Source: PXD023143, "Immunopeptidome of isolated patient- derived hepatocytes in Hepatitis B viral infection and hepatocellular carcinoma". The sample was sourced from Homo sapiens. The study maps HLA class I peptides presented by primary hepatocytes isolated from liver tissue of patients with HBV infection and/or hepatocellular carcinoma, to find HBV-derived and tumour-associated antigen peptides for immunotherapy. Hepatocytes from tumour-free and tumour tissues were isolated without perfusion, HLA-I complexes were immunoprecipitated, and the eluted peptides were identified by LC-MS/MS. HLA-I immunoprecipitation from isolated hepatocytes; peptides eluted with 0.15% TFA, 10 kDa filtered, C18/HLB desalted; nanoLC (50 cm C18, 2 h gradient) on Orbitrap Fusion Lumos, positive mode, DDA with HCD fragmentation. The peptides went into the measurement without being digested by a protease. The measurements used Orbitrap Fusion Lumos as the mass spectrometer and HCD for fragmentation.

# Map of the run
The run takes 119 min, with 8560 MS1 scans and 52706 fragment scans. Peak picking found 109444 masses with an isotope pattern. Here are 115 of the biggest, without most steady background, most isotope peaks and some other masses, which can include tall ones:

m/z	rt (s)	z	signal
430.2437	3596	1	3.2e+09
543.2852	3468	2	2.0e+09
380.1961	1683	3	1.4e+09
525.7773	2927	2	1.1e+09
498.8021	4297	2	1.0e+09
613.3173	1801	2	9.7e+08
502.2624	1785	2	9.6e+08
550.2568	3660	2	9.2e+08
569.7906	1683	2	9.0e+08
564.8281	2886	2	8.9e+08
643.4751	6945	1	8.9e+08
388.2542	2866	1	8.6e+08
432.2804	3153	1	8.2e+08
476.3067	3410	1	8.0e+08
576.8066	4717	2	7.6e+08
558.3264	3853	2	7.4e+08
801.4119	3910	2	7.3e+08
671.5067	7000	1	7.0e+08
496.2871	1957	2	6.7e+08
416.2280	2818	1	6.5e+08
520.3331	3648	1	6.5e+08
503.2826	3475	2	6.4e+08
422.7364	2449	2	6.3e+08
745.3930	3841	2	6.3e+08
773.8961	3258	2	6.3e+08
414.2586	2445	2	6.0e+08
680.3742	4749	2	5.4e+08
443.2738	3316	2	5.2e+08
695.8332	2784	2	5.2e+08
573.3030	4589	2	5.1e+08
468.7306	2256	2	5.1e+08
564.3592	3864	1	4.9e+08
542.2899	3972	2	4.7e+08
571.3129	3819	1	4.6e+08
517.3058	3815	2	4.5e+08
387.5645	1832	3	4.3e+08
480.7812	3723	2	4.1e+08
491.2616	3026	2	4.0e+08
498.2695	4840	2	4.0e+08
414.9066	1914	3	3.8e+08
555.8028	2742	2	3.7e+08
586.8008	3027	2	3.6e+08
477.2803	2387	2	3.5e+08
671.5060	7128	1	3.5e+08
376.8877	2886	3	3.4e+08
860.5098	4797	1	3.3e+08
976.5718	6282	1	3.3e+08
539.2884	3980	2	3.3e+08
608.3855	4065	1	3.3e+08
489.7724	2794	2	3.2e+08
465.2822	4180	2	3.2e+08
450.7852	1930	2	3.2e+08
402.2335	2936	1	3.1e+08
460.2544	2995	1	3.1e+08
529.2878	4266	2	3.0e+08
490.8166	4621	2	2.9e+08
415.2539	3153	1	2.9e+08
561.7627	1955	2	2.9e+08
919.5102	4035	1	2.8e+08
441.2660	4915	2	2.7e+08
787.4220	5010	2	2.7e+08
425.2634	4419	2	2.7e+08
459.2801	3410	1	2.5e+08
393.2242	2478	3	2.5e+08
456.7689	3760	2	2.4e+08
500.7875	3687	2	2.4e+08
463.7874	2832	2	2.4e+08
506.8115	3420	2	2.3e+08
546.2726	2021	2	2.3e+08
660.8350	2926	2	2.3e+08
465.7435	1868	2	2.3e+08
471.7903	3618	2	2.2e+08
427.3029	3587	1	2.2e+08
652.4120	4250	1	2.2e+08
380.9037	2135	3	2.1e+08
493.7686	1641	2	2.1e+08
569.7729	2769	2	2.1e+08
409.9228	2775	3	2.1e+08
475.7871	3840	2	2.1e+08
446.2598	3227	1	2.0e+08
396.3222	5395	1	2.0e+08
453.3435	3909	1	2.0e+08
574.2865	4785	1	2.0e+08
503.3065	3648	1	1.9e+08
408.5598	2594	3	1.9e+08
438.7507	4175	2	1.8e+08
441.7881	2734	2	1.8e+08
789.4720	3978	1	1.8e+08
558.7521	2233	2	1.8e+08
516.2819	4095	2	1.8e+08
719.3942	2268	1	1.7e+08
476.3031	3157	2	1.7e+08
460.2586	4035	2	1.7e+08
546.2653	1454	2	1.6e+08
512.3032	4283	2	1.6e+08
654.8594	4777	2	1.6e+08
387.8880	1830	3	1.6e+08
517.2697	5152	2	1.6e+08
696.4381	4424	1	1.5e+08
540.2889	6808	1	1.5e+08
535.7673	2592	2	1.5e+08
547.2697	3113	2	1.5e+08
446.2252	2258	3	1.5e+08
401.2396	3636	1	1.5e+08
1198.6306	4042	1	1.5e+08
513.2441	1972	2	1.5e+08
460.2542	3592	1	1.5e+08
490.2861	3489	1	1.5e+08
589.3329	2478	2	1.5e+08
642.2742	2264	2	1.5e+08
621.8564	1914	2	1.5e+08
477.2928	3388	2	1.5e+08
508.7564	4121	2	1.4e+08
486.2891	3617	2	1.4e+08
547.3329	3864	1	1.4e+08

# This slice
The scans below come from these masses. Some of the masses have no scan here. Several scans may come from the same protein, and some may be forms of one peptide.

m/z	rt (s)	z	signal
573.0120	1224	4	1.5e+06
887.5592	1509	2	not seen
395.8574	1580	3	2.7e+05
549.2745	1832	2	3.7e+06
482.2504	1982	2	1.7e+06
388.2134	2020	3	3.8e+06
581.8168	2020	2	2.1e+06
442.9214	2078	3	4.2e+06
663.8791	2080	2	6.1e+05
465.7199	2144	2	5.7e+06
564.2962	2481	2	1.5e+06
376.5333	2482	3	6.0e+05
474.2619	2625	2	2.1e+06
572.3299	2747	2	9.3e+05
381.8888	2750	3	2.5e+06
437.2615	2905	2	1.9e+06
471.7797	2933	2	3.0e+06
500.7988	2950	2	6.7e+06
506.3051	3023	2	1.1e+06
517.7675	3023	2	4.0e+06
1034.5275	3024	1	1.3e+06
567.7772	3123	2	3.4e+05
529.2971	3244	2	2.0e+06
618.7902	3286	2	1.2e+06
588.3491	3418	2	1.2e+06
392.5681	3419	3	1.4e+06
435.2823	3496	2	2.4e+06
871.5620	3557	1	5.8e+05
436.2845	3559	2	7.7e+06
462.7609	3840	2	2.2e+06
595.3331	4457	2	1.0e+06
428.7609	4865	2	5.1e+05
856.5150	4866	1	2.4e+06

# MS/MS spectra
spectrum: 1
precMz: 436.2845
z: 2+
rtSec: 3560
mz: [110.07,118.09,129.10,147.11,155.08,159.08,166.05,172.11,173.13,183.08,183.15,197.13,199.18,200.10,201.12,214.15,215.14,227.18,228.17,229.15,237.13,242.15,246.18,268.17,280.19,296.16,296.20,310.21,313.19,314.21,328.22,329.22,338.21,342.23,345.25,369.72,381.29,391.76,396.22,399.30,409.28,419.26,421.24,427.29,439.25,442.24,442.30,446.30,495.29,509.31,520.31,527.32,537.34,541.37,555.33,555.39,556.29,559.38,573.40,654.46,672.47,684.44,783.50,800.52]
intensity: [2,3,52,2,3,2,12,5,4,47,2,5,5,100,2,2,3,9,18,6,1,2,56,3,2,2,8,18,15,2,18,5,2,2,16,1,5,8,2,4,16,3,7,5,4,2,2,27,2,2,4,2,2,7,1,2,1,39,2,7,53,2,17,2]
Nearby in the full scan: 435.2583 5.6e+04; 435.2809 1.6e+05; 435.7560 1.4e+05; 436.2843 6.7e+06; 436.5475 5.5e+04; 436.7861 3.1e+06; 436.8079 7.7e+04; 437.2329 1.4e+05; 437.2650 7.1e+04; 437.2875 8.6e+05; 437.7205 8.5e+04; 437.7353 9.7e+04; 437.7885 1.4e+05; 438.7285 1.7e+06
Labelled peaks: [(118.09, "y1"), (172.11, "a2"), (173.13, "internal-TV-CO"), (183.08, "b2-NH3"), (199.18, "internal-IL-CO"), (200.10, "b2"), (201.12, "internal-TV"), (214.15, "internal-QI-CO"), (215.14, "y4-NH3(2+)"), (227.18, "internal-IL"), (228.17, "y2-H2O"), (229.15, "y2-NH3"), (242.15, "internal-QI"), (246.18, "y2"), (280.19, "y5(2+)"), (296.16, "b3-NH3"), (296.20, "internal-LTV-H2O"), (313.19, "b3"), (314.21, "internal-LTV"), (328.22, "y3-NH3"), (329.22, "internal-TVK"), (345.25, "y3"), (391.76, "y7-H2O(2+)"), (427.29, "internal-ILTV"), (442.30, "internal-LTVK"), (446.30, "y4"), (509.31, "b5-H2O"), (527.32, "b5"), (541.37, "y5-H2O"), (559.38, "y5"), (654.46, "y6-H2O"), (672.47, "y6"), (783.50, "y7-NH3"), (800.52, "y7")]
Top candidate: AQILTVKV (0.99)
Source protein: Leucine-rich repeat serine/threonine-protein kinase 2 (LRRK2, Q5S007)

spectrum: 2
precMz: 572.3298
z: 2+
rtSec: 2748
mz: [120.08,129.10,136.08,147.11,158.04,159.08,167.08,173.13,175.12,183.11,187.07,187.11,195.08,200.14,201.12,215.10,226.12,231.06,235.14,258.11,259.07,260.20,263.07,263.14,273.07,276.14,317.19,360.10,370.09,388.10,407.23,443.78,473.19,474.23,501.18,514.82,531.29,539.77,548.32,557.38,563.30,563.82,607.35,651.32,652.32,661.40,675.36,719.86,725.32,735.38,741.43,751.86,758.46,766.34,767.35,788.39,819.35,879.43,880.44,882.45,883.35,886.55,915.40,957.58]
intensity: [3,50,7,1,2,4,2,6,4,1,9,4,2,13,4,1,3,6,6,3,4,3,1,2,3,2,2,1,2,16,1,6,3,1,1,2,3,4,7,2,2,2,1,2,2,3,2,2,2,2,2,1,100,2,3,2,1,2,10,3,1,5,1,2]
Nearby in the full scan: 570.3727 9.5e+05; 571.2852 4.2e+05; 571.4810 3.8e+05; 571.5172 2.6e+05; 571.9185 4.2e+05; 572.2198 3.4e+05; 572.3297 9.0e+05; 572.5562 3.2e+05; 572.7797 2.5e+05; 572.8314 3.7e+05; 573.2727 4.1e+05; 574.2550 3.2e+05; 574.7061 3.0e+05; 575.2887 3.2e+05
Labelled peaks: [(136.08, "immonium Y"), (159.08, "a2"), (175.12, "y1"), (187.07, "b2"), (200.14, "internal-AK"), (258.11, "b3"), (443.78, "y7(2+)"), (514.82, "y9(2+)"), (531.29, "y4-NH3"), (548.32, "y4"), (661.40, "y5"), (741.43, "y6-NH3"), (758.46, "y6"), (886.55, "y7"), (957.58, "y8")]
Top candidate: DAAKPLPIYR (0.99)
Source protein: Enhancer of polycomb homolog 2 (EPC2, Q52LR7)

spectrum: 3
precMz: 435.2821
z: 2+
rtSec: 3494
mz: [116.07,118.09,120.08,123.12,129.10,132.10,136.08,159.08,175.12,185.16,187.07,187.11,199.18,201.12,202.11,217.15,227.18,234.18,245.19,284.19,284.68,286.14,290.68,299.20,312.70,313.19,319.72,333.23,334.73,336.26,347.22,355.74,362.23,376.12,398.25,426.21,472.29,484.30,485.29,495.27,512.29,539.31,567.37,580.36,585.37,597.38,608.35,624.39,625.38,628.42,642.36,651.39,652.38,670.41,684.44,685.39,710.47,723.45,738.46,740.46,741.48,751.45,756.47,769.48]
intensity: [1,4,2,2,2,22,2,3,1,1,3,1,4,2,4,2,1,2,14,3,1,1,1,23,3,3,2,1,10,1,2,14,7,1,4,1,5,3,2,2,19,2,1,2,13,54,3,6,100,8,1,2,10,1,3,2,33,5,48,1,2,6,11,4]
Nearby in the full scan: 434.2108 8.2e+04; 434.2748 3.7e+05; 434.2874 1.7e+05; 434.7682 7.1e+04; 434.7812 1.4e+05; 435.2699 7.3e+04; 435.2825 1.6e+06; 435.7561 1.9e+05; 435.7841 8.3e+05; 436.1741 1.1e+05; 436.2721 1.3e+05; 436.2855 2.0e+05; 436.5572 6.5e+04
Labelled peaks: [(132.10, "y1"), (227.18, "y2-H2O"), (245.19, "y2"), (313.19, "b6(2+)"), (398.25, "b3"), (484.30, "a5"), (495.27, "b5-NH3"), (512.29, "b5"), (597.38, "a6"), (608.35, "b6-NH3"), (625.38, "b6"), (628.42, "y6"), (710.47, "a7"), (738.46, "b7"), (756.47, "y7")]
Top candidate: IQRGGILI (0.85) / QLRNLIL (0.10)
More than one sequence is compatible with the scan.
Source protein: DNA mismatch repair protein Msh2 (MSH2, P43246)

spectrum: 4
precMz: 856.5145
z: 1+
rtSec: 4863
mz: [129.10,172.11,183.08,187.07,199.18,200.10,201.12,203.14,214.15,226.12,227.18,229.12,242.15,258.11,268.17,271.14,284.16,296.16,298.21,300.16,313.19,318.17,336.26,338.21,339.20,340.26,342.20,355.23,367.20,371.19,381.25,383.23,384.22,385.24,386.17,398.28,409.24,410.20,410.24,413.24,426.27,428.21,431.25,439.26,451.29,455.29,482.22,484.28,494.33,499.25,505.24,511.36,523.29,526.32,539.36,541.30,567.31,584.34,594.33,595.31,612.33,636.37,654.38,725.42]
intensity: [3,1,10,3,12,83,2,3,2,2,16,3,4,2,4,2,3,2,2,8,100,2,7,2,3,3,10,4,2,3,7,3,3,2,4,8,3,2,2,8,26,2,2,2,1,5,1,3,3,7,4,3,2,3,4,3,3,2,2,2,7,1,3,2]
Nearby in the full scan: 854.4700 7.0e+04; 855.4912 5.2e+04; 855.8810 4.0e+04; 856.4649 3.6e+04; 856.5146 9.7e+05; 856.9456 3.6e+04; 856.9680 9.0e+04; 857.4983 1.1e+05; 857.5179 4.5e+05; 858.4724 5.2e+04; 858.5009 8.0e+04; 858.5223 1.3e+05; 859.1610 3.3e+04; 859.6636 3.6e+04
Labelled peaks: [(172.11, "a2"), (187.07, "internal-DA"), (199.18, "internal-II-CO"), (200.10, "b2"), (201.12, "internal-LD-CO"), (203.14, "y2"), (214.15, "internal-QI-CO"), (227.18, "internal-II"), (229.12, "internal-LD"), (242.15, "internal-QI"), (300.16, "y3-H2O"), (313.19, "b3"), (318.17, "y3"), (340.26, "internal-IIL"), (342.20, "internal-ILD"), (355.23, "internal-QII"), (398.28, "a4"), (409.24, "b4-NH3"), (413.24, "y4-H2O"), (426.27, "b4"), (431.25, "y4"), (455.29, "internal-IILD"), (511.36, "a5"), (526.32, "y5-H2O"), (539.36, "b5"), (636.37, "b6-H2O"), (654.38, "b6"), (725.42, "b7")]
Top candidate: AQIILDAI (0.90)

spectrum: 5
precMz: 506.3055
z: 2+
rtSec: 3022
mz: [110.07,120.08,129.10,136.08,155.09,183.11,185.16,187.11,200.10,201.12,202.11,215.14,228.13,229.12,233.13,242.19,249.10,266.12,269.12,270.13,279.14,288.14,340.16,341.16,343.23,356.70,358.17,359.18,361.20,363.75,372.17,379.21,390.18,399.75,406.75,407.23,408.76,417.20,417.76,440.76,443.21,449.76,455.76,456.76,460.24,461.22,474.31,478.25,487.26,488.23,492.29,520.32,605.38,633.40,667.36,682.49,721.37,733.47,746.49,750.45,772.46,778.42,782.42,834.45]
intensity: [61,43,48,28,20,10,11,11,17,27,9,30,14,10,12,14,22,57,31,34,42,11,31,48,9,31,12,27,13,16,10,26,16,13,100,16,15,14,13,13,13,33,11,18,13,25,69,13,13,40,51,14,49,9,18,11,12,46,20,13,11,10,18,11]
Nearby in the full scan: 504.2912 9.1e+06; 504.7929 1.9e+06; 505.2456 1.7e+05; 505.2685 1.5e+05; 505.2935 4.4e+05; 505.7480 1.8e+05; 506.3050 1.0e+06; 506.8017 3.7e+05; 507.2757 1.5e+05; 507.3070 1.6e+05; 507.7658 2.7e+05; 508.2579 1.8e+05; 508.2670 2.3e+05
Labelled peaks: [(110.07, "immonium H"), (215.14, "y2-CH4SO"), (249.10, "b2-NH3"), (266.12, "b2"), (279.14, "y2"), (343.23, "y3-CH4SO"), (361.20, "b3-H2O"), (379.21, "b3"), (407.23, "y3"), (440.76, "b7(2+)"), (474.31, "prec-CH4SO(2+)"), (492.29, "b4"), (520.32, "y4"), (605.38, "b5"), (633.40, "y5"), (682.49, "y6-CH4SO"), (733.47, "b6"), (746.49, "y6")]
Top candidate: HQLILKM(+15.99)L (0.99)
Source protein: Leucine-rich repeat serine/threonine-protein kinase 2 (LRRK2, Q5S007)

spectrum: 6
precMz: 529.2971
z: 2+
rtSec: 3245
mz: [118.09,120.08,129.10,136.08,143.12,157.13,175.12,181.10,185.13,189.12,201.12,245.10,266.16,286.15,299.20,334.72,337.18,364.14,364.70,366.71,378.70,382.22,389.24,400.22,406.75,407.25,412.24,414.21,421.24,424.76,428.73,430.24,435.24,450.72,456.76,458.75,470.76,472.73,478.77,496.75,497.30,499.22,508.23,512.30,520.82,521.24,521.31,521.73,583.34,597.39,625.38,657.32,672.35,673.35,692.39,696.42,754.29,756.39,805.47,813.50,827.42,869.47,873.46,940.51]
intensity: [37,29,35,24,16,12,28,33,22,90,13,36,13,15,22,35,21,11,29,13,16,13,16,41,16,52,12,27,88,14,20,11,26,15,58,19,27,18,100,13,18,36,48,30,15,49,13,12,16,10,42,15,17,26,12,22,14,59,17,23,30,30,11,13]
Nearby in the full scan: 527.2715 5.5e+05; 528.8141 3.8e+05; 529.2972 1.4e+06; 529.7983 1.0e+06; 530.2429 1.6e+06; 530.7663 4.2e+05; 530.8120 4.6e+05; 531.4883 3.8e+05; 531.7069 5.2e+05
Labelled peaks: [(118.09, "y1"), (120.08, "immonium F"), (181.10, "b2-CH4SO"), (189.12, "y2"), (245.10, "b2"), (364.14, "b3-H2O"), (378.70, "b6(2+)"), (407.25, "y7(2+)"), (435.24, "b7(2+)"), (470.76, "b8(2+)"), (497.30, "prec-CH4SO(2+)"), (512.30, "internal-HKFV"), (657.32, "b5"), (692.39, "b6-CH4SO"), (756.39, "b6"), (805.47, "b7-CH4SO"), (813.50, "y7"), (869.47, "b7"), (940.51, "b8")]
Top candidate: M(+15.99)PHKFVIAV (0.99)
Source protein: Regulator of MON1-CCZ1 complex (RMC1, Q96DM3)

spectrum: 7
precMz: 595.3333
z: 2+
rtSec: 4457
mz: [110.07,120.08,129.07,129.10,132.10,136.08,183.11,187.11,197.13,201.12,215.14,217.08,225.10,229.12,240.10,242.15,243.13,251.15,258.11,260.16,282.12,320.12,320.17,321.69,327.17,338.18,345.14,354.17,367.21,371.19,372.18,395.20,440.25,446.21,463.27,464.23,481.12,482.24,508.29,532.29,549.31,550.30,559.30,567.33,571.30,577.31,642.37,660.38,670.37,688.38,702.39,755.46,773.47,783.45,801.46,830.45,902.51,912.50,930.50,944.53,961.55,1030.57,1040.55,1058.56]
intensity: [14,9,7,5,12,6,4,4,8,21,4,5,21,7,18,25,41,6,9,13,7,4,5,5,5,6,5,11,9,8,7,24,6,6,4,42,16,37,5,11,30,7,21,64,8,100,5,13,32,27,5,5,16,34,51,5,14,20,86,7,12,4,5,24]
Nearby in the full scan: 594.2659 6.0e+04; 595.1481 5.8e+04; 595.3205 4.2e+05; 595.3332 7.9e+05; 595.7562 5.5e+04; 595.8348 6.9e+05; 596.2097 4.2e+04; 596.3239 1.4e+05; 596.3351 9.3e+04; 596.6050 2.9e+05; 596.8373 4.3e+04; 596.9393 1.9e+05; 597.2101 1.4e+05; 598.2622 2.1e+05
Labelled peaks: [(120.08, "immonium F"), (132.10, "y1"), (201.12, "a2"), (229.12, "b2"), (240.10, "internal-EQ-H2O"), (242.15, "y2-H2O"), (243.13, "y2-NH3"), (258.11, "internal-EQ"), (260.16, "y2"), (371.19, "y3-H2O"), (372.18, "y3-NH3"), (532.29, "b4"), (571.30, "b5-H2O"), (660.38, "a6"), (670.37, "b6-H2O"), (688.38, "b6"), (773.47, "a7"), (783.45, "b7-H2O"), (801.46, "b7"), (902.51, "a8"), (912.50, "b8-H2O"), (930.50, "b8"), (944.53, "y8-NH3"), (961.55, "y8"), (1030.57, "a9"), (1040.55, "b9-H2O"), (1058.56, "b9")]
Top candidate: EVFRGVLEQL (0.99)
Source protein: Xanthine dehydrogenase/oxidase (XDH, P47989)

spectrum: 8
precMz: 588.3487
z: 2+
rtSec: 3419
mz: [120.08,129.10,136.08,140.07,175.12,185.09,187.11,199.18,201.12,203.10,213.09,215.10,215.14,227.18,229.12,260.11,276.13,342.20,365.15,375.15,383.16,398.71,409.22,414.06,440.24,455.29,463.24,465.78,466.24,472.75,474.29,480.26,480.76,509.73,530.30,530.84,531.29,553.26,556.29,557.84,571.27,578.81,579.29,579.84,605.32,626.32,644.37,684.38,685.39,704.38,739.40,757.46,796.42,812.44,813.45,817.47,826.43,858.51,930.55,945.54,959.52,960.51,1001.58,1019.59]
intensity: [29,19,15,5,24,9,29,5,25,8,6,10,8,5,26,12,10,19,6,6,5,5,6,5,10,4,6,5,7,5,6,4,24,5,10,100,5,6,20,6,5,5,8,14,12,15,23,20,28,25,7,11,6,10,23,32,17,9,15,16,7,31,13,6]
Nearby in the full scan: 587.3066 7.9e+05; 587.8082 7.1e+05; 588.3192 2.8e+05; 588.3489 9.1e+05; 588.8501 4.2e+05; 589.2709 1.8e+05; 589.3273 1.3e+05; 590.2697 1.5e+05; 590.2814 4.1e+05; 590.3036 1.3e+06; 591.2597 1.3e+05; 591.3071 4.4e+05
Labelled peaks: [(136.08, "immonium Y"), (175.12, "y1"), (201.12, "a2"), (229.12, "b2"), (342.20, "b3"), (455.29, "b4"), (465.78, "y7-NH3(2+)"), (466.24, "y3"), (474.29, "y7(2+)"), (530.84, "y8(2+)"), (579.84, "prec-NH3(2+)"), (605.32, "y4-NH3"), (704.38, "y5-NH3"), (817.47, "y6-NH3"), (930.55, "y7-NH3"), (1001.58, "b8")]
Top candidate: DLLLVRQYR (0.99)
Source protein: DNA mismatch repair protein Msh2 (MSH2, P43246)
Further peaks fit a co-eluting peptide: DSFSLWHQR, 2+, precursor 588.28. Ions: y3 440.24, y4 626.32, y5 739.40, y6 826.43

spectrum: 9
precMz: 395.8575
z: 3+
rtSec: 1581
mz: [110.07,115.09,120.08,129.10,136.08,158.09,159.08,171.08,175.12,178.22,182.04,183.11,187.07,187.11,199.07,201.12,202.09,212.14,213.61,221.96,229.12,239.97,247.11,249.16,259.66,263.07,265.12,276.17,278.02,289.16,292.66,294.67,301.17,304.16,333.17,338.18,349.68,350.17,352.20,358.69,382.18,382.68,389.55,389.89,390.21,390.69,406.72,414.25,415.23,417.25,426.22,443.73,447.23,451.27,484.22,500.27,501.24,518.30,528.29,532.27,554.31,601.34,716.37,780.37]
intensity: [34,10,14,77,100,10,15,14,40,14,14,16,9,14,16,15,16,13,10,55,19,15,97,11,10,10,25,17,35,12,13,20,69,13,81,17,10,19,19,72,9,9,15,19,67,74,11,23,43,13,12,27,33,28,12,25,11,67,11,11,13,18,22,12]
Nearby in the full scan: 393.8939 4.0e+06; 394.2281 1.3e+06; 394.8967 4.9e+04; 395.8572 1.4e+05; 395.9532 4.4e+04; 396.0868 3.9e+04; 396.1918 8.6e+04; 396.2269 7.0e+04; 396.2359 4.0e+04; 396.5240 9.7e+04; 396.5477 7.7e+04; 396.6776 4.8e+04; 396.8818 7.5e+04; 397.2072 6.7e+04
Labelled peaks: [(136.08, "immonium Y"), (158.09, "y1-NH3"), (175.12, "y1"), (259.66, "y4(2+)"), (265.12, "a2"), (276.17, "y2"), (301.17, "y5-CH4SO(2+)"), (333.17, "y5(2+)"), (358.69, "y6-CH4SO(2+)"), (382.18, "y6-NH3(2+)"), (390.21, "y3"), (390.69, "y6(2+)"), (415.23, "y7-CH4SO(2+)"), (447.23, "y7(2+)"), (518.30, "y4"), (601.34, "y5-CH4SO"), (716.37, "y6-CH4SO"), (780.37, "y6")]
Top candidate: EYLDM(+15.99)KNTR (0.99)
Source protein: Exocyst complex component 4 (EXOC4, Q96A65)

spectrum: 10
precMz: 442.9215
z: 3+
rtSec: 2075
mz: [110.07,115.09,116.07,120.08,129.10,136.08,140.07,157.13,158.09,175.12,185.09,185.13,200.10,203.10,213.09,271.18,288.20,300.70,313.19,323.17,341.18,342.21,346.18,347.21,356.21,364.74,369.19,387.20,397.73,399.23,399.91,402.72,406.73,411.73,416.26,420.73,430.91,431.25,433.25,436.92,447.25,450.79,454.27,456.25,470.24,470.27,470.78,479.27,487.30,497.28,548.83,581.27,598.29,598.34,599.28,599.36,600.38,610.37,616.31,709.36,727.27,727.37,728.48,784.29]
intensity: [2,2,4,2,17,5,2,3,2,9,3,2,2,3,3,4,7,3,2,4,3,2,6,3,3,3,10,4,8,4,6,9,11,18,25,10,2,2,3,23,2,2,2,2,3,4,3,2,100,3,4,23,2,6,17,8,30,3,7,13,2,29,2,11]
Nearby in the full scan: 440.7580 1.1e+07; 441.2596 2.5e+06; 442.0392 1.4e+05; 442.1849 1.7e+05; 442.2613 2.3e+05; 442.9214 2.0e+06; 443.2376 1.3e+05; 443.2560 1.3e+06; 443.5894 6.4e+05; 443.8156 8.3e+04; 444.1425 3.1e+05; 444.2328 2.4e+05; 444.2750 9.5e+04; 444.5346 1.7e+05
Labelled peaks: [(157.13, "internal-LA-CO"), (158.09, "y1-NH3"), (175.12, "y1"), (185.13, "internal-LA"), (200.10, "internal-AQ"), (203.10, "a2"), (213.09, "b2-H2O"), (271.18, "y2-NH3"), (288.20, "y2"), (300.70, "y5(2+)"), (313.19, "internal-LAQ"), (341.18, "internal-PDK"), (364.74, "y6(2+)"), (369.19, "b3-H2O"), (387.20, "b3"), (399.23, "y3-NH3"), (399.91, "y10(3+)"), (411.73, "b7-H2O(2+)"), (416.26, "y3"), (420.73, "b7(2+)"), (436.92, "prec-H2O(3+)"), (447.25, "b8-H2O(2+)"), (454.27, "internal-PDKL"), (456.25, "b8(2+)"), (470.24, "internal-TRPD"), (470.27, "y4-NH3"), (470.78, "y8(2+)"), (487.30, "y4"), (497.28, "internal-RPDK"), (548.83, "y9(2+)"), (581.27, "b5-H2O"), (599.28, "b5"), (599.36, "y10(2+)"), (600.38, "y5"), (709.36, "b6-H2O"), (727.37, "b6"), (728.48, "y6")]
Top candidate: ETRPDKLAQLR (0.99)
Source protein: KN motif and ankyrin repeat domain-containing protein 3 (KANK3, Q6NY19)

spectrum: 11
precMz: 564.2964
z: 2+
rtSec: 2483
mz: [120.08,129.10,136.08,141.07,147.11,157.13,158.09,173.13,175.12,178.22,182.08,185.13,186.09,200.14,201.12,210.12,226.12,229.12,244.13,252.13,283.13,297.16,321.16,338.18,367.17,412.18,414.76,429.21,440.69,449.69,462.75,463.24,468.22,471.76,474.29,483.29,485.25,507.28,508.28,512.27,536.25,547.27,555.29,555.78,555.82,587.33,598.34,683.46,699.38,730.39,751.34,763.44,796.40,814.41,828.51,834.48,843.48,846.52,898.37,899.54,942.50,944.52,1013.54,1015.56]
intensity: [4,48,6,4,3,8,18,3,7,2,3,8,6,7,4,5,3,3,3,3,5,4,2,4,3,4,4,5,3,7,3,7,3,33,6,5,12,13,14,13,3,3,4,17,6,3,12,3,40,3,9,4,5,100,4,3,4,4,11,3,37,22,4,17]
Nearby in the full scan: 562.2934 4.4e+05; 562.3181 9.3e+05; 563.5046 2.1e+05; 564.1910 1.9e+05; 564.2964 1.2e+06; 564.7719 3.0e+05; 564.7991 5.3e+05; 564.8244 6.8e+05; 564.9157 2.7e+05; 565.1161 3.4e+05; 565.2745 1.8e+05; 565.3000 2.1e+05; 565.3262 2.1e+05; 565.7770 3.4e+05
Labelled peaks: [(120.08, "immonium F"), (136.08, "immonium Y"), (158.09, "a2"), (175.12, "y1"), (186.09, "b2"), (200.14, "internal-AK"), (244.13, "internal-KD"), (297.16, "b3-NH3"), (321.16, "y2-NH3"), (338.18, "y2"), (412.18, "b4-NH3"), (429.21, "b4"), (462.75, "y7-H2O(2+)"), (463.24, "y7-NH3(2+)"), (468.22, "y3-NH3"), (471.76, "y7(2+)"), (485.25, "y3"), (507.28, "y8(2+)"), (555.29, "prec-H2O(2+)"), (555.78, "prec-NH3(2+)"), (598.34, "y4"), (699.38, "y5"), (796.40, "y6-H2O"), (814.41, "y6"), (942.50, "y7"), (1013.54, "y8")]
Top candidate: NAKDTIFYR (0.99)
Source protein: Peregrin (BRPF1, P55201)

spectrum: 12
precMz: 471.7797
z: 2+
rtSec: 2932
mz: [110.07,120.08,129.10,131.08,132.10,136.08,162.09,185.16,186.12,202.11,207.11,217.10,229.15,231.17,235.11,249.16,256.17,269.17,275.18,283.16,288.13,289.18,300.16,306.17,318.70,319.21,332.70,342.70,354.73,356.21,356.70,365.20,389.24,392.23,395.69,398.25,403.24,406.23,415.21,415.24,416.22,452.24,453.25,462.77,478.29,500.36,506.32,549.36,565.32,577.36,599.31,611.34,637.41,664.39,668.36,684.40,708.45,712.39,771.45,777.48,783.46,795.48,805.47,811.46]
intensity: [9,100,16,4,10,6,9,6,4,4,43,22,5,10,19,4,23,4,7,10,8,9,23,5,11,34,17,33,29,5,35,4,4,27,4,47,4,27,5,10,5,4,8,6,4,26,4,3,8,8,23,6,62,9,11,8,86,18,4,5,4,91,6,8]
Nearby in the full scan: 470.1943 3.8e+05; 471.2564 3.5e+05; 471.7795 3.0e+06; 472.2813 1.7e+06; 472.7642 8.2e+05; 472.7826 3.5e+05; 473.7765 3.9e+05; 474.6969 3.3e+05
Labelled peaks: [(110.07, "immonium H"), (120.08, "immonium F"), (132.10, "y1"), (207.11, "a2"), (217.10, "b2-H2O"), (231.17, "y2"), (235.11, "b2"), (288.13, "b3-H2O"), (300.16, "b5(2+)"), (319.21, "y5(2+)"), (354.73, "y6(2+)"), (356.70, "b6(2+)"), (365.20, "internal-AHR"), (389.24, "y7-H2O(2+)"), (398.25, "y7(2+)"), (406.23, "b7(2+)"), (452.24, "internal-SAHR"), (462.77, "prec-H2O(2+)"), (478.29, "internal-AHRI"), (500.36, "y4"), (506.32, "internal-HRIV"), (599.31, "b5"), (637.41, "y5"), (684.40, "a6"), (708.45, "y6"), (712.39, "b6"), (777.48, "y7-H2O"), (783.46, "a7"), (795.48, "y7"), (811.46, "b7")]
Top candidate: FSAHRIVL (0.99)
Source protein: Kelch-like protein 18 (KLHL18, O94889)

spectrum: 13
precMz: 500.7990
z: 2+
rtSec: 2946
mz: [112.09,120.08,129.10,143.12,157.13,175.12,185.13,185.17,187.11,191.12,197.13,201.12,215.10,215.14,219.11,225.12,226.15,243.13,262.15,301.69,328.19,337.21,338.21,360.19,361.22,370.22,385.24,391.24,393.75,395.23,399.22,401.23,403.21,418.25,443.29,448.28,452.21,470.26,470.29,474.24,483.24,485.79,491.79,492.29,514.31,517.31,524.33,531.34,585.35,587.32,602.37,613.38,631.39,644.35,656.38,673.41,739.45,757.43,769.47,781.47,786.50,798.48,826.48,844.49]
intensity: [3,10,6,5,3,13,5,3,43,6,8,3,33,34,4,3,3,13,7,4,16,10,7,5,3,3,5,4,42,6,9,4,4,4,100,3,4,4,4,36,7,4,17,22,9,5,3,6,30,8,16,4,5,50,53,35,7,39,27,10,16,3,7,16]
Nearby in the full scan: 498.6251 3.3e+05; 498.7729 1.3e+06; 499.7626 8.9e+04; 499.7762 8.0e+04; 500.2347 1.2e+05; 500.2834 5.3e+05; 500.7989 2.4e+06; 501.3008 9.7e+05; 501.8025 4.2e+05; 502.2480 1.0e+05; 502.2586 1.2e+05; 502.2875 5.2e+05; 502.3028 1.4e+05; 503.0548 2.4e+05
Labelled peaks: [(112.09, "immonium R-NH3"), (157.13, "internal-IA-CO"), (175.12, "y1"), (185.13, "internal-IA"), (187.11, "a2"), (215.10, "b2"), (262.15, "y2"), (301.69, "y5(2+)"), (328.19, "b3"), (337.21, "y6(2+)"), (361.22, "b7-H2O(2+)"), (370.22, "b7(2+)"), (385.24, "y7-NH3(2+)"), (393.75, "y7(2+)"), (399.22, "b4"), (401.23, "y3-NH3"), (418.25, "y3"), (443.29, "y8(2+)"), (470.26, "b5"), (491.79, "prec-H2O(2+)"), (492.29, "prec-NH3(2+)"), (514.31, "y4-NH3"), (531.34, "y4"), (585.35, "y5-NH3"), (602.37, "y5"), (656.38, "y6-NH3"), (673.41, "y6"), (739.45, "b7"), (769.47, "y7-NH3"), (786.50, "y7"), (798.48, "a8"), (826.48, "b8")]
Top candidate: DVIAALRSR (0.99)
Source protein: Kinesin-like protein KIFC3 (KIFC3, Q9BVG8)

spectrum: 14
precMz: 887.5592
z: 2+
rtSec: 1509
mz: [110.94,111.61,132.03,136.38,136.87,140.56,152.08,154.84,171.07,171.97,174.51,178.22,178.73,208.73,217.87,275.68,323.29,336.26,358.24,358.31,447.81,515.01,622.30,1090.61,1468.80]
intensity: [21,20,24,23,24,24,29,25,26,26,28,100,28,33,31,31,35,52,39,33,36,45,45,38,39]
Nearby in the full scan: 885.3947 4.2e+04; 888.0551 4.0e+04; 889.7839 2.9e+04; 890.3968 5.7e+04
Labelled peaks: none
Top candidate: unidentified

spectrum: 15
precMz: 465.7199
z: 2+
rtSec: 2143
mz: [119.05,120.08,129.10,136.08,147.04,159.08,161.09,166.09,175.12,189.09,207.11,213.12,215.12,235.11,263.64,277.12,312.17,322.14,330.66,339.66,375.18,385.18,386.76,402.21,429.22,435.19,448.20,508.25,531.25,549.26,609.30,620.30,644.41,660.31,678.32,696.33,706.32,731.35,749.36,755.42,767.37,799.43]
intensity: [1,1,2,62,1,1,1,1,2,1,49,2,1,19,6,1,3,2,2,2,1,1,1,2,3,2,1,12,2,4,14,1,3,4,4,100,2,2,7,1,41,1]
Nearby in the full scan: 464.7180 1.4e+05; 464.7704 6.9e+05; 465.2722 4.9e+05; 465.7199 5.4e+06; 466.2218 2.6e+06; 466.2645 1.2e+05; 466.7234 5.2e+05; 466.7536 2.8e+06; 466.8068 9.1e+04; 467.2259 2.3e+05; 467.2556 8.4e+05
Labelled peaks: [(120.08, "immonium F"), (136.08, "immonium Y"), (159.08, "internal-AS"), (161.09, "internal-ST-CO"), (166.09, "y1"), (189.09, "internal-ST"), (207.11, "a2"), (235.11, "b2"), (277.12, "y2-H2O"), (322.14, "b3"), (339.66, "y6-H2O(2+)"), (375.18, "y7-H2O(2+)"), (402.21, "internal-STGR"), (508.25, "y4"), (609.30, "y5"), (678.32, "y6-H2O"), (696.33, "y6"), (749.36, "y7-H2O"), (767.37, "y7")]
Top candidate: YASTGREF (0.99)
Source protein: Exocyst complex component 4 (EXOC4, Q96A65)

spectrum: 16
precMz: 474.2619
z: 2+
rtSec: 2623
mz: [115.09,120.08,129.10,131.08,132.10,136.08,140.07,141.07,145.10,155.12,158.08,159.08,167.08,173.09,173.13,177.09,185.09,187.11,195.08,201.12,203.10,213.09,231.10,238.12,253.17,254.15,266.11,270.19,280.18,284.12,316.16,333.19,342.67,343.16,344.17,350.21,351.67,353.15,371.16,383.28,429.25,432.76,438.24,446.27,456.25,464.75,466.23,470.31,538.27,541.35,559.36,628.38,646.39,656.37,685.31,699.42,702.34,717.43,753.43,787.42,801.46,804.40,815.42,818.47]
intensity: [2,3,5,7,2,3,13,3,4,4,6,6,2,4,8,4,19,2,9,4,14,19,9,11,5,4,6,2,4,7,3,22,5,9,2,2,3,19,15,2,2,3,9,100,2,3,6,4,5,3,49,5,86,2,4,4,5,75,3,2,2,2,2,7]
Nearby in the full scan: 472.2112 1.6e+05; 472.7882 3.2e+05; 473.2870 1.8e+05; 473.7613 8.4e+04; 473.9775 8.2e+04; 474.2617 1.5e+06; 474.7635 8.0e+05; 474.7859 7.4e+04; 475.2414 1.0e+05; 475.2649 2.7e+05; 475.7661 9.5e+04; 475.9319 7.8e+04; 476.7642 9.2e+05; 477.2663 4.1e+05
Labelled peaks: [(145.10, "internal-TA-CO"), (159.08, "y2-H2O"), (173.09, "internal-TA"), (173.13, "internal-SI-CO"), (177.09, "y2"), (201.12, "internal-SI"), (203.10, "a2"), (213.09, "b2-H2O"), (231.10, "b2"), (270.19, "internal-LR"), (280.18, "y5(2+)"), (284.12, "b3-H2O"), (316.16, "y3-NH3"), (333.19, "y3"), (350.21, "y7-H2O(2+)"), (371.16, "b4-H2O"), (383.28, "internal-ILR"), (429.25, "y4-NH3"), (446.27, "y4"), (470.31, "internal-SILR"), (541.35, "y5-H2O"), (559.36, "y5"), (628.38, "y6-H2O"), (646.39, "y6"), (699.42, "y7-H2O"), (717.43, "y7"), (753.43, "b7-H2O"), (818.47, "y8")]
Top candidate: ETASILRSA (0.99)
Source protein: DNA mismatch repair protein Msh2 (MSH2, P43246)

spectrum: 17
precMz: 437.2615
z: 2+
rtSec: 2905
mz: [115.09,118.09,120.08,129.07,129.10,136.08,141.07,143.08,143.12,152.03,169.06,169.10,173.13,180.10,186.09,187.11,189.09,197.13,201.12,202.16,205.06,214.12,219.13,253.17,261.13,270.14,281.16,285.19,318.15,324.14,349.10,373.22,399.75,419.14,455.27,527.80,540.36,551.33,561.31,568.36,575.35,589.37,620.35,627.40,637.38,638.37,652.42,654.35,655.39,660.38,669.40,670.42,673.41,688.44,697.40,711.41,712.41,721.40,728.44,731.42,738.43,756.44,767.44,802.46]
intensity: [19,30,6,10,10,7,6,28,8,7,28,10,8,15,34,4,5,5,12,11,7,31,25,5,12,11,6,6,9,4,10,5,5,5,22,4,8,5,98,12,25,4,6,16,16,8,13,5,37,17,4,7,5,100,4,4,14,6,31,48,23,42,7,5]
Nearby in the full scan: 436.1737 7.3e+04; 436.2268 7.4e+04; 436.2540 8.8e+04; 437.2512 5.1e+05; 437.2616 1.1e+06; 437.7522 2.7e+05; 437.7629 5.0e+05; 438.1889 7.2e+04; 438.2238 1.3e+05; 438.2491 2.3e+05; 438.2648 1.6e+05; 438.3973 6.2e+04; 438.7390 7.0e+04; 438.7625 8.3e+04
Labelled peaks: [(118.09, "y1"), (169.06, "b2-NH3"), (186.09, "b2"), (189.09, "internal-ST"), (201.12, "y2-H2O"), (219.13, "y2"), (281.16, "b3-H2O"), (399.75, "y7-H2O(2+)"), (455.27, "b4"), (540.36, "a5"), (551.33, "b5-NH3"), (568.36, "b5"), (575.35, "y5"), (627.40, "a6"), (637.38, "b6-H2O"), (655.39, "b6"), (670.42, "y6-H2O"), (688.44, "y6"), (728.44, "a7"), (738.43, "b7-H2O"), (756.44, "b7")]
Top candidate: GQLRLSTV (0.99)
Source protein: Kelch-like protein 18 (KLHL18, O94889)
Further peaks fit a co-eluting peptide: AAAVPRAAF, 2+, precursor 437.25. Ions: b2 143.08, b3 214.12, y5 561.31, y6 660.38, y7 731.42, y8 802.46

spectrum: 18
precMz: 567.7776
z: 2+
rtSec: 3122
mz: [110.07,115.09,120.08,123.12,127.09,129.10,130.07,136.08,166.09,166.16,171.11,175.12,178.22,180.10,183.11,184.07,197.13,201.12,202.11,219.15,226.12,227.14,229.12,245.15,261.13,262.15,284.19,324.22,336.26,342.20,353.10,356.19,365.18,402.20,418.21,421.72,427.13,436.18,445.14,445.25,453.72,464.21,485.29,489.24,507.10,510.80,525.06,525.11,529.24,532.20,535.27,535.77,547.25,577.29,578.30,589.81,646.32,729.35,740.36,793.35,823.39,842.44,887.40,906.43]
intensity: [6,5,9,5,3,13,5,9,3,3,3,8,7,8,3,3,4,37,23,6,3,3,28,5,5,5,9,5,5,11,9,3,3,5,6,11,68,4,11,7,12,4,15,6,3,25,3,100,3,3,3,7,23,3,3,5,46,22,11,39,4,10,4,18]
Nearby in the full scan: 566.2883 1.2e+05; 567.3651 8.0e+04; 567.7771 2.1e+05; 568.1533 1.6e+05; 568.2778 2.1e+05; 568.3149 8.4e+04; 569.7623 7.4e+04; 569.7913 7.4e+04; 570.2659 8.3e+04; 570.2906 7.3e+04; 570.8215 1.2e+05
Labelled peaks: [(175.12, "y1"), (201.12, "a2"), (229.12, "b2"), (342.20, "b3"), (418.21, "y3"), (421.72, "y7-CH4SO(2+)"), (453.72, "y7(2+)"), (489.24, "b4"), (529.24, "y4-H2O"), (535.77, "prec-CH4SO(2+)"), (547.25, "y4"), (646.32, "y5"), (729.35, "y6-CH4SO"), (793.35, "y6"), (842.44, "y7-CH4SO"), (906.43, "y7")]
Top candidate: DLLM(+15.99)VENER (0.99)
Source protein: Kinesin-like protein KIFC3 (KIFC3, Q9BVG8)

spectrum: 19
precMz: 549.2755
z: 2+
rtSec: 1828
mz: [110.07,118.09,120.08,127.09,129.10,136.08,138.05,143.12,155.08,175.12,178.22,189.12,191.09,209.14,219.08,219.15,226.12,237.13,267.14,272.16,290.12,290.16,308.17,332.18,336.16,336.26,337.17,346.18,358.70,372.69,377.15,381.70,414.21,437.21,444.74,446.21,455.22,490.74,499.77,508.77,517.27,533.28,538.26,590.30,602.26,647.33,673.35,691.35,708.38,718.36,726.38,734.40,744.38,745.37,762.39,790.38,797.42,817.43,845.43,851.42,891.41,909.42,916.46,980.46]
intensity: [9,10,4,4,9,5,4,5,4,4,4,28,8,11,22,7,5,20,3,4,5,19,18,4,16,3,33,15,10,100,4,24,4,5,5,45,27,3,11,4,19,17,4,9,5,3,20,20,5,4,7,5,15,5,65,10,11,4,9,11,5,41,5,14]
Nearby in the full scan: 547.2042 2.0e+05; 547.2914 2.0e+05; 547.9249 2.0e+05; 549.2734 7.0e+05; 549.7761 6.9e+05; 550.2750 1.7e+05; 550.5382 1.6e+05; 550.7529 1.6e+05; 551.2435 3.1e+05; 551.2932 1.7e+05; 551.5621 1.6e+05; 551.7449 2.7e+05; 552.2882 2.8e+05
Labelled peaks: [(110.07, "immonium H"), (118.09, "y1"), (189.12, "y2"), (191.09, "internal-AM(+15.99)-CO"), (209.14, "a2"), (219.08, "internal-AM(+15.99)"), (226.12, "internal-PQ"), (237.13, "b2"), (267.14, "b5(2+)"), (272.16, "y3-CH4SO"), (290.12, "internal-AM(+15.99)A"), (290.16, "b3-H2O"), (308.17, "b3"), (336.16, "y3"), (337.17, "b7-H2O(2+)"), (346.18, "b7(2+)"), (372.69, "b8-H2O(2+)"), (377.15, "internal-GTAM(+15.99)"), (381.70, "b8(2+)"), (446.21, "b9-H2O(2+)"), (455.22, "b9(2+)"), (490.74, "b10(2+)"), (517.27, "prec-CH4SO(2+)"), (533.28, "b5"), (590.30, "b6"), (602.26, "internal-PQGTAM(+15.99)"), (673.35, "b7-H2O"), (691.35, "b7"), (726.38, "y8-CH4SO"), (734.40, "a8"), (744.38, "b8-H2O"), (762.39, "b8"), (790.38, "y8"), (797.42, "y9-CH4SO"), (845.43, "b9-CH4SO"), (891.41, "b9-H2O"), (909.42, "b9"), (916.46, "b10-CH4SO"), (980.46, "b10")]
Top candidate: HVAPQGTAM(+15.99)AV (0.99)
Source protein: Complement component C8 gamma chain (C8G, P07360)

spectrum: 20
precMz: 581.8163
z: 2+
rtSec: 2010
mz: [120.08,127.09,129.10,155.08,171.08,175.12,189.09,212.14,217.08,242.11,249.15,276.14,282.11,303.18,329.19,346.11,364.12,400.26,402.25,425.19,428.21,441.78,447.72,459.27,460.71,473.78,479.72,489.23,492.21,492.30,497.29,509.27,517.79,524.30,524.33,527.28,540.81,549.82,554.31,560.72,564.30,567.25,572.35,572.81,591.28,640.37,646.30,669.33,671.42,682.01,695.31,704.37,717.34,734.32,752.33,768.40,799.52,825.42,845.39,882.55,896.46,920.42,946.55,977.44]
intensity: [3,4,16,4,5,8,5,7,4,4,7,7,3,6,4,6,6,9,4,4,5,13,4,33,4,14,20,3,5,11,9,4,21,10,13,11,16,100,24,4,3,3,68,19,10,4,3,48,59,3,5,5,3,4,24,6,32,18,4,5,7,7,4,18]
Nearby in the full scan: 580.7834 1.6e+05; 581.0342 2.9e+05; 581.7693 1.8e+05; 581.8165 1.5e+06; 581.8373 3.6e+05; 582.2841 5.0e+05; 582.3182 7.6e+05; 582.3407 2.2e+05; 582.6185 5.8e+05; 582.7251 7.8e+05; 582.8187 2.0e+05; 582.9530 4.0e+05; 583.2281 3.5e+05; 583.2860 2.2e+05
Labelled peaks: [(175.12, "y1"), (189.09, "a2"), (217.08, "b2"), (303.18, "y2"), (346.11, "b3-H2O"), (364.12, "b3"), (400.26, "y7(2+)"), (402.25, "y3"), (428.21, "b4-CH4SO"), (441.78, "y8-CH4SO(2+)"), (459.27, "y4"), (473.78, "y8(2+)"), (492.21, "b4"), (492.30, "y9-CH4SO(2+)"), (524.30, "y9(2+)"), (527.28, "b5-CH4SO"), (549.82, "prec-CH4SO(2+)"), (572.35, "y5"), (572.81, "prec-H2O(2+)"), (591.28, "b5"), (640.37, "b6-CH4SO"), (671.42, "y6"), (704.37, "b6"), (799.52, "y7"), (882.55, "y8-CH4SO"), (946.55, "y8")]
Top candidate: DTM(+15.99)KVLGVQR (0.99)
Source protein: Exocyst complex component 4 (EXOC4, Q96A65)

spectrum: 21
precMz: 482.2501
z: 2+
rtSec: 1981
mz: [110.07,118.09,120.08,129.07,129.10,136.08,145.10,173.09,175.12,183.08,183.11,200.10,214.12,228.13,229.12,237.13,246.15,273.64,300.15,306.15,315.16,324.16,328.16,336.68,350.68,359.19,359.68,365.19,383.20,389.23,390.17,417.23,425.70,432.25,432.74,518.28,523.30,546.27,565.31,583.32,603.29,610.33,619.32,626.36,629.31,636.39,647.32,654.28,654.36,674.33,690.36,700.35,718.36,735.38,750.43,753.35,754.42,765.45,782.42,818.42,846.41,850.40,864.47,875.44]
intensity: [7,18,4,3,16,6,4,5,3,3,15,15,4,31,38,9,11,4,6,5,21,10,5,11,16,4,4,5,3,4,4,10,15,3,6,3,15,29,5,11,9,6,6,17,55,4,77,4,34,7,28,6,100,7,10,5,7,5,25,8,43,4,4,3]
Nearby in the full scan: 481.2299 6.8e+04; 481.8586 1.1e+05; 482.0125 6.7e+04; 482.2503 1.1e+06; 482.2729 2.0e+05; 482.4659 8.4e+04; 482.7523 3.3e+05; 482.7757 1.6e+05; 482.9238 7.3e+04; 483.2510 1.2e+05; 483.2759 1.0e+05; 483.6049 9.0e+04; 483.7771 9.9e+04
Labelled peaks: [(118.09, "y1"), (145.10, "internal-TA-CO"), (173.09, "internal-TA"), (200.10, "internal-AQ"), (228.13, "y2-H2O"), (229.12, "y2-NH3"), (246.15, "y2"), (273.64, "b4(2+)"), (300.15, "y3-NH3"), (315.16, "b5-H2O(2+)"), (324.16, "b5(2+)"), (350.68, "b6-H2O(2+)"), (359.68, "b6(2+)"), (389.23, "a3"), (390.17, "internal-M(+15.99)IE"), (417.23, "b3"), (546.27, "b4"), (583.32, "b5-CH4SO"), (619.32, "a5"), (629.31, "b5-H2O"), (647.32, "b5"), (654.36, "b6-CH4SO"), (690.36, "a6"), (700.35, "b6-H2O"), (718.36, "b6"), (782.42, "b7-CH4SO"), (818.42, "a7"), (846.41, "b7")]
Top candidate: RM(+15.99)IETAQV (0.90)
Source protein: Ras-related protein Rab-21 (RAB21, Q9UL25)
Further peaks fit a co-eluting peptide: VNNIGKYR, 2+, precursor 482.27. Ions: y1 175.12, b2 214.12, b3 328.16, y4 523.30, b6 626.36, y6 750.43, y7 864.47

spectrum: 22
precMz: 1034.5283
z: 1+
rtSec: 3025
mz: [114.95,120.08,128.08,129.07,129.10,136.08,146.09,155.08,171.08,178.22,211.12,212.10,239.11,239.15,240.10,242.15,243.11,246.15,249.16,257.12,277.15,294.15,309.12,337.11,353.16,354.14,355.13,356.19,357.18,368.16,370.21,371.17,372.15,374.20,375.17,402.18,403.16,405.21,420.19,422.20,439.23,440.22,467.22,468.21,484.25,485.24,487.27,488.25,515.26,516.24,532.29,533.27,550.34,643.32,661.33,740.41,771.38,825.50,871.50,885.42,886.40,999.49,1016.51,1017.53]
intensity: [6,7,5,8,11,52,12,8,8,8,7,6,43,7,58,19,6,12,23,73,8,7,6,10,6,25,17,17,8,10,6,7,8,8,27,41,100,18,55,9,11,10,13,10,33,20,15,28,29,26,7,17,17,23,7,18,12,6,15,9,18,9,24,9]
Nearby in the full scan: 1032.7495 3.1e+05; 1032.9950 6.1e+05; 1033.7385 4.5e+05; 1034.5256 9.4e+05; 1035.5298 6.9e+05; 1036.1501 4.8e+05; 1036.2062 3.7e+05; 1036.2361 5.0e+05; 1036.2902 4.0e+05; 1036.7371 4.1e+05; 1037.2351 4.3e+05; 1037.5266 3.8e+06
Labelled peaks: [(136.08, "immonium Y"), (246.15, "y2"), (257.12, "b2"), (356.19, "y3-H2O"), (370.21, "internal-IQQ"), (371.17, "internal-QQN"), (374.20, "y3"), (405.21, "internal-QYI"), (420.19, "b3"), (484.25, "y4-H2O"), (485.24, "y4-NH3"), (515.26, "b4-H2O"), (516.24, "b4-NH3"), (533.27, "b4"), (643.32, "b5-H2O"), (661.33, "b5"), (771.38, "b6-H2O"), (885.42, "b7-H2O"), (886.40, "b7-NH3"), (1016.51, "prec-H2O")]
Top candidate: QQYIQQNI (0.99)
Source protein: MOB-like protein phocein (MOB4, Q9Y3A3)

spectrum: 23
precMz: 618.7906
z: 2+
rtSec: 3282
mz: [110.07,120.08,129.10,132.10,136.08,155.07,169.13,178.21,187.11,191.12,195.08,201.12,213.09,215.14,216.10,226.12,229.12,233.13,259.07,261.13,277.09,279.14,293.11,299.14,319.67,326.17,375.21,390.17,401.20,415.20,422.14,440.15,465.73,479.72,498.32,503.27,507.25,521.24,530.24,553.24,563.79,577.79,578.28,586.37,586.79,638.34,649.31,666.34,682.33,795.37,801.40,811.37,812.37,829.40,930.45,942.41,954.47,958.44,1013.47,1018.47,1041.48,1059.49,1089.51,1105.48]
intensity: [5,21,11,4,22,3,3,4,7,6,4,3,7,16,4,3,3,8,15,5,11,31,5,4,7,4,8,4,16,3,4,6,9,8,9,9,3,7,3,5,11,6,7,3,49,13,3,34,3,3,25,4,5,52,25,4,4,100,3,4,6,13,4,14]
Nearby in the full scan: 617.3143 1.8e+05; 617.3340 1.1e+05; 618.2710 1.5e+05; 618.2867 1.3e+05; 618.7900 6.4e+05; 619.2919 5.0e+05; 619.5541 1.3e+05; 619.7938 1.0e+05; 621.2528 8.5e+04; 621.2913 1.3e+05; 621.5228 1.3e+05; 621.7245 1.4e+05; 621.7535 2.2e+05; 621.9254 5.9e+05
Labelled peaks: [(120.08, "immonium F"), (132.10, "y1"), (136.08, "immonium Y"), (191.12, "a2"), (215.14, "y2-CH4SO"), (259.07, "internal-EM(+15.99)-H2O"), (261.13, "y2-H2O"), (277.09, "internal-EM(+15.99)"), (279.14, "y2"), (293.11, "internal-YE"), (375.21, "b3"), (390.17, "y3-H2O"), (415.20, "b6(2+)"), (422.14, "internal-YEM(+15.99)-H2O"), (440.15, "internal-YEM(+15.99)"), (479.72, "b7(2+)"), (503.27, "b4"), (507.25, "y4-CH4SO"), (553.24, "b8(2+)"), (586.79, "prec-CH4SO(2+)"), (638.34, "a5"), (649.31, "b5-NH3"), (666.34, "b5"), (801.40, "a6"), (812.37, "b6-NH3"), (829.40, "b6"), (930.45, "a7"), (954.47, "y7-CH4SO"), (958.44, "b7"), (1018.47, "y7"), (1041.48, "b8-CH4SO"), (1089.51, "y8"), (1105.48, "b8")]
Top candidate: FARQYYEM(+15.99)L (0.99)
Source protein: Exocyst complex component 4 (EXOC4, Q96A65)

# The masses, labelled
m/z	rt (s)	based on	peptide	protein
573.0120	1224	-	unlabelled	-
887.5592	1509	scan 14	unlabelled	-
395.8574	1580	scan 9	EYLDM(+15.99)KNTR	EXOC4
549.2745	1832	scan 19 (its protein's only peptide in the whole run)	HVAPQGTAM(+15.99)AV	C8G (rests on one peptide)
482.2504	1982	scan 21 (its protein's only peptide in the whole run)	RM(+15.99)IETAQV	RAB21 (rests on one peptide)
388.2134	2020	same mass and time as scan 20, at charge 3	DTM(+15.99)KVLGVQR	EXOC4
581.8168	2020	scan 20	DTM(+15.99)KVLGVQR	EXOC4
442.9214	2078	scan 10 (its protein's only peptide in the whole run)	ETRPDKLAQLR	KANK3 (rests on one peptide)
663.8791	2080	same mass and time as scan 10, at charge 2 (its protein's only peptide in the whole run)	ETRPDKLAQLR	KANK3 (rests on one peptide)
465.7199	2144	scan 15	YASTGREF	EXOC4
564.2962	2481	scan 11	NAKDTIFYR	BRPF1
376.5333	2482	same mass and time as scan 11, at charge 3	NAKDTIFYR	BRPF1
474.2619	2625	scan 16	ETASILRSA	MSH2
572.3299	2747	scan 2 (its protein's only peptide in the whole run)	DAAKPLPIYR	EPC2 (rests on one peptide)
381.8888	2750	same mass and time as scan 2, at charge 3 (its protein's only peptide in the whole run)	DAAKPLPIYR	EPC2 (rests on one peptide)
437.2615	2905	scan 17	GQLRLSTV	KLHL18
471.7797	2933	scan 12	FSAHRIVL	KLHL18
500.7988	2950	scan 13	DVIAALRSR	KIFC3
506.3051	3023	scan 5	HQLILKM(+15.99)L	LRRK2
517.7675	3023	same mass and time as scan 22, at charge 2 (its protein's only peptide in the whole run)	QQYIQQNI	MOB4 (rests on one peptide)
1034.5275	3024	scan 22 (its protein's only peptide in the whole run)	QQYIQQNI	MOB4 (rests on one peptide)
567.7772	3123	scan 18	DLLM(+15.99)VENER	KIFC3
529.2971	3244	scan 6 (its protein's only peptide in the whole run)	M(+15.99)PHKFVIAV	RMC1 (rests on one peptide)
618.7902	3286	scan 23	FARQYYEM(+15.99)L	EXOC4
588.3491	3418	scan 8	DLLLVRQYR	MSH2
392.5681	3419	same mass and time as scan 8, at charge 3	DLLLVRQYR	MSH2
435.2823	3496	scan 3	IQRGGILI	MSH2
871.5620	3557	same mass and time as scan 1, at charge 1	AQILTVKV	LRRK2
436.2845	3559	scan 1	AQILTVKV	LRRK2
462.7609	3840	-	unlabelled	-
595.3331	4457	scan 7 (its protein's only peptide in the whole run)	EVFRGVLEQL	XDH (rests on one peptide)
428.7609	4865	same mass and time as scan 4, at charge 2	AQIILDAI	-
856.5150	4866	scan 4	AQIILDAI	-

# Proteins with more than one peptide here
- Scans 1 and 5: 2 peptides of Leucine-rich repeat serine/threonine-protein kinase 2 (LRRK2, Q5S007). These scans cover residues 115-122 and 1608-1615 of its 2527 residues.
- Scans 3, 8 and 16: 3 peptides of DNA mismatch repair protein Msh2 (MSH2, P43246). These scans cover residues 91-99, 217-224 and 731-739 of its 934 residues.
- Scans 9, 15, 20 and 23: 4 peptides of Exocyst complex component 4 (EXOC4, Q96A65). These scans cover residues 399-407, 418-425, 565-574 and 894-902 of its 974 residues.
- Scans 12 and 17: 2 peptides of Kelch-like protein 18 (KLHL18, O94889). These scans cover residues 49-56 and 346-353 of its 574 residues.
- Scans 13 and 18: 2 peptides of Kinesin-like protein KIFC3 (KIFC3, Q9BVG8). These scans cover residues 137-145 and 706-714 of its 833 residues.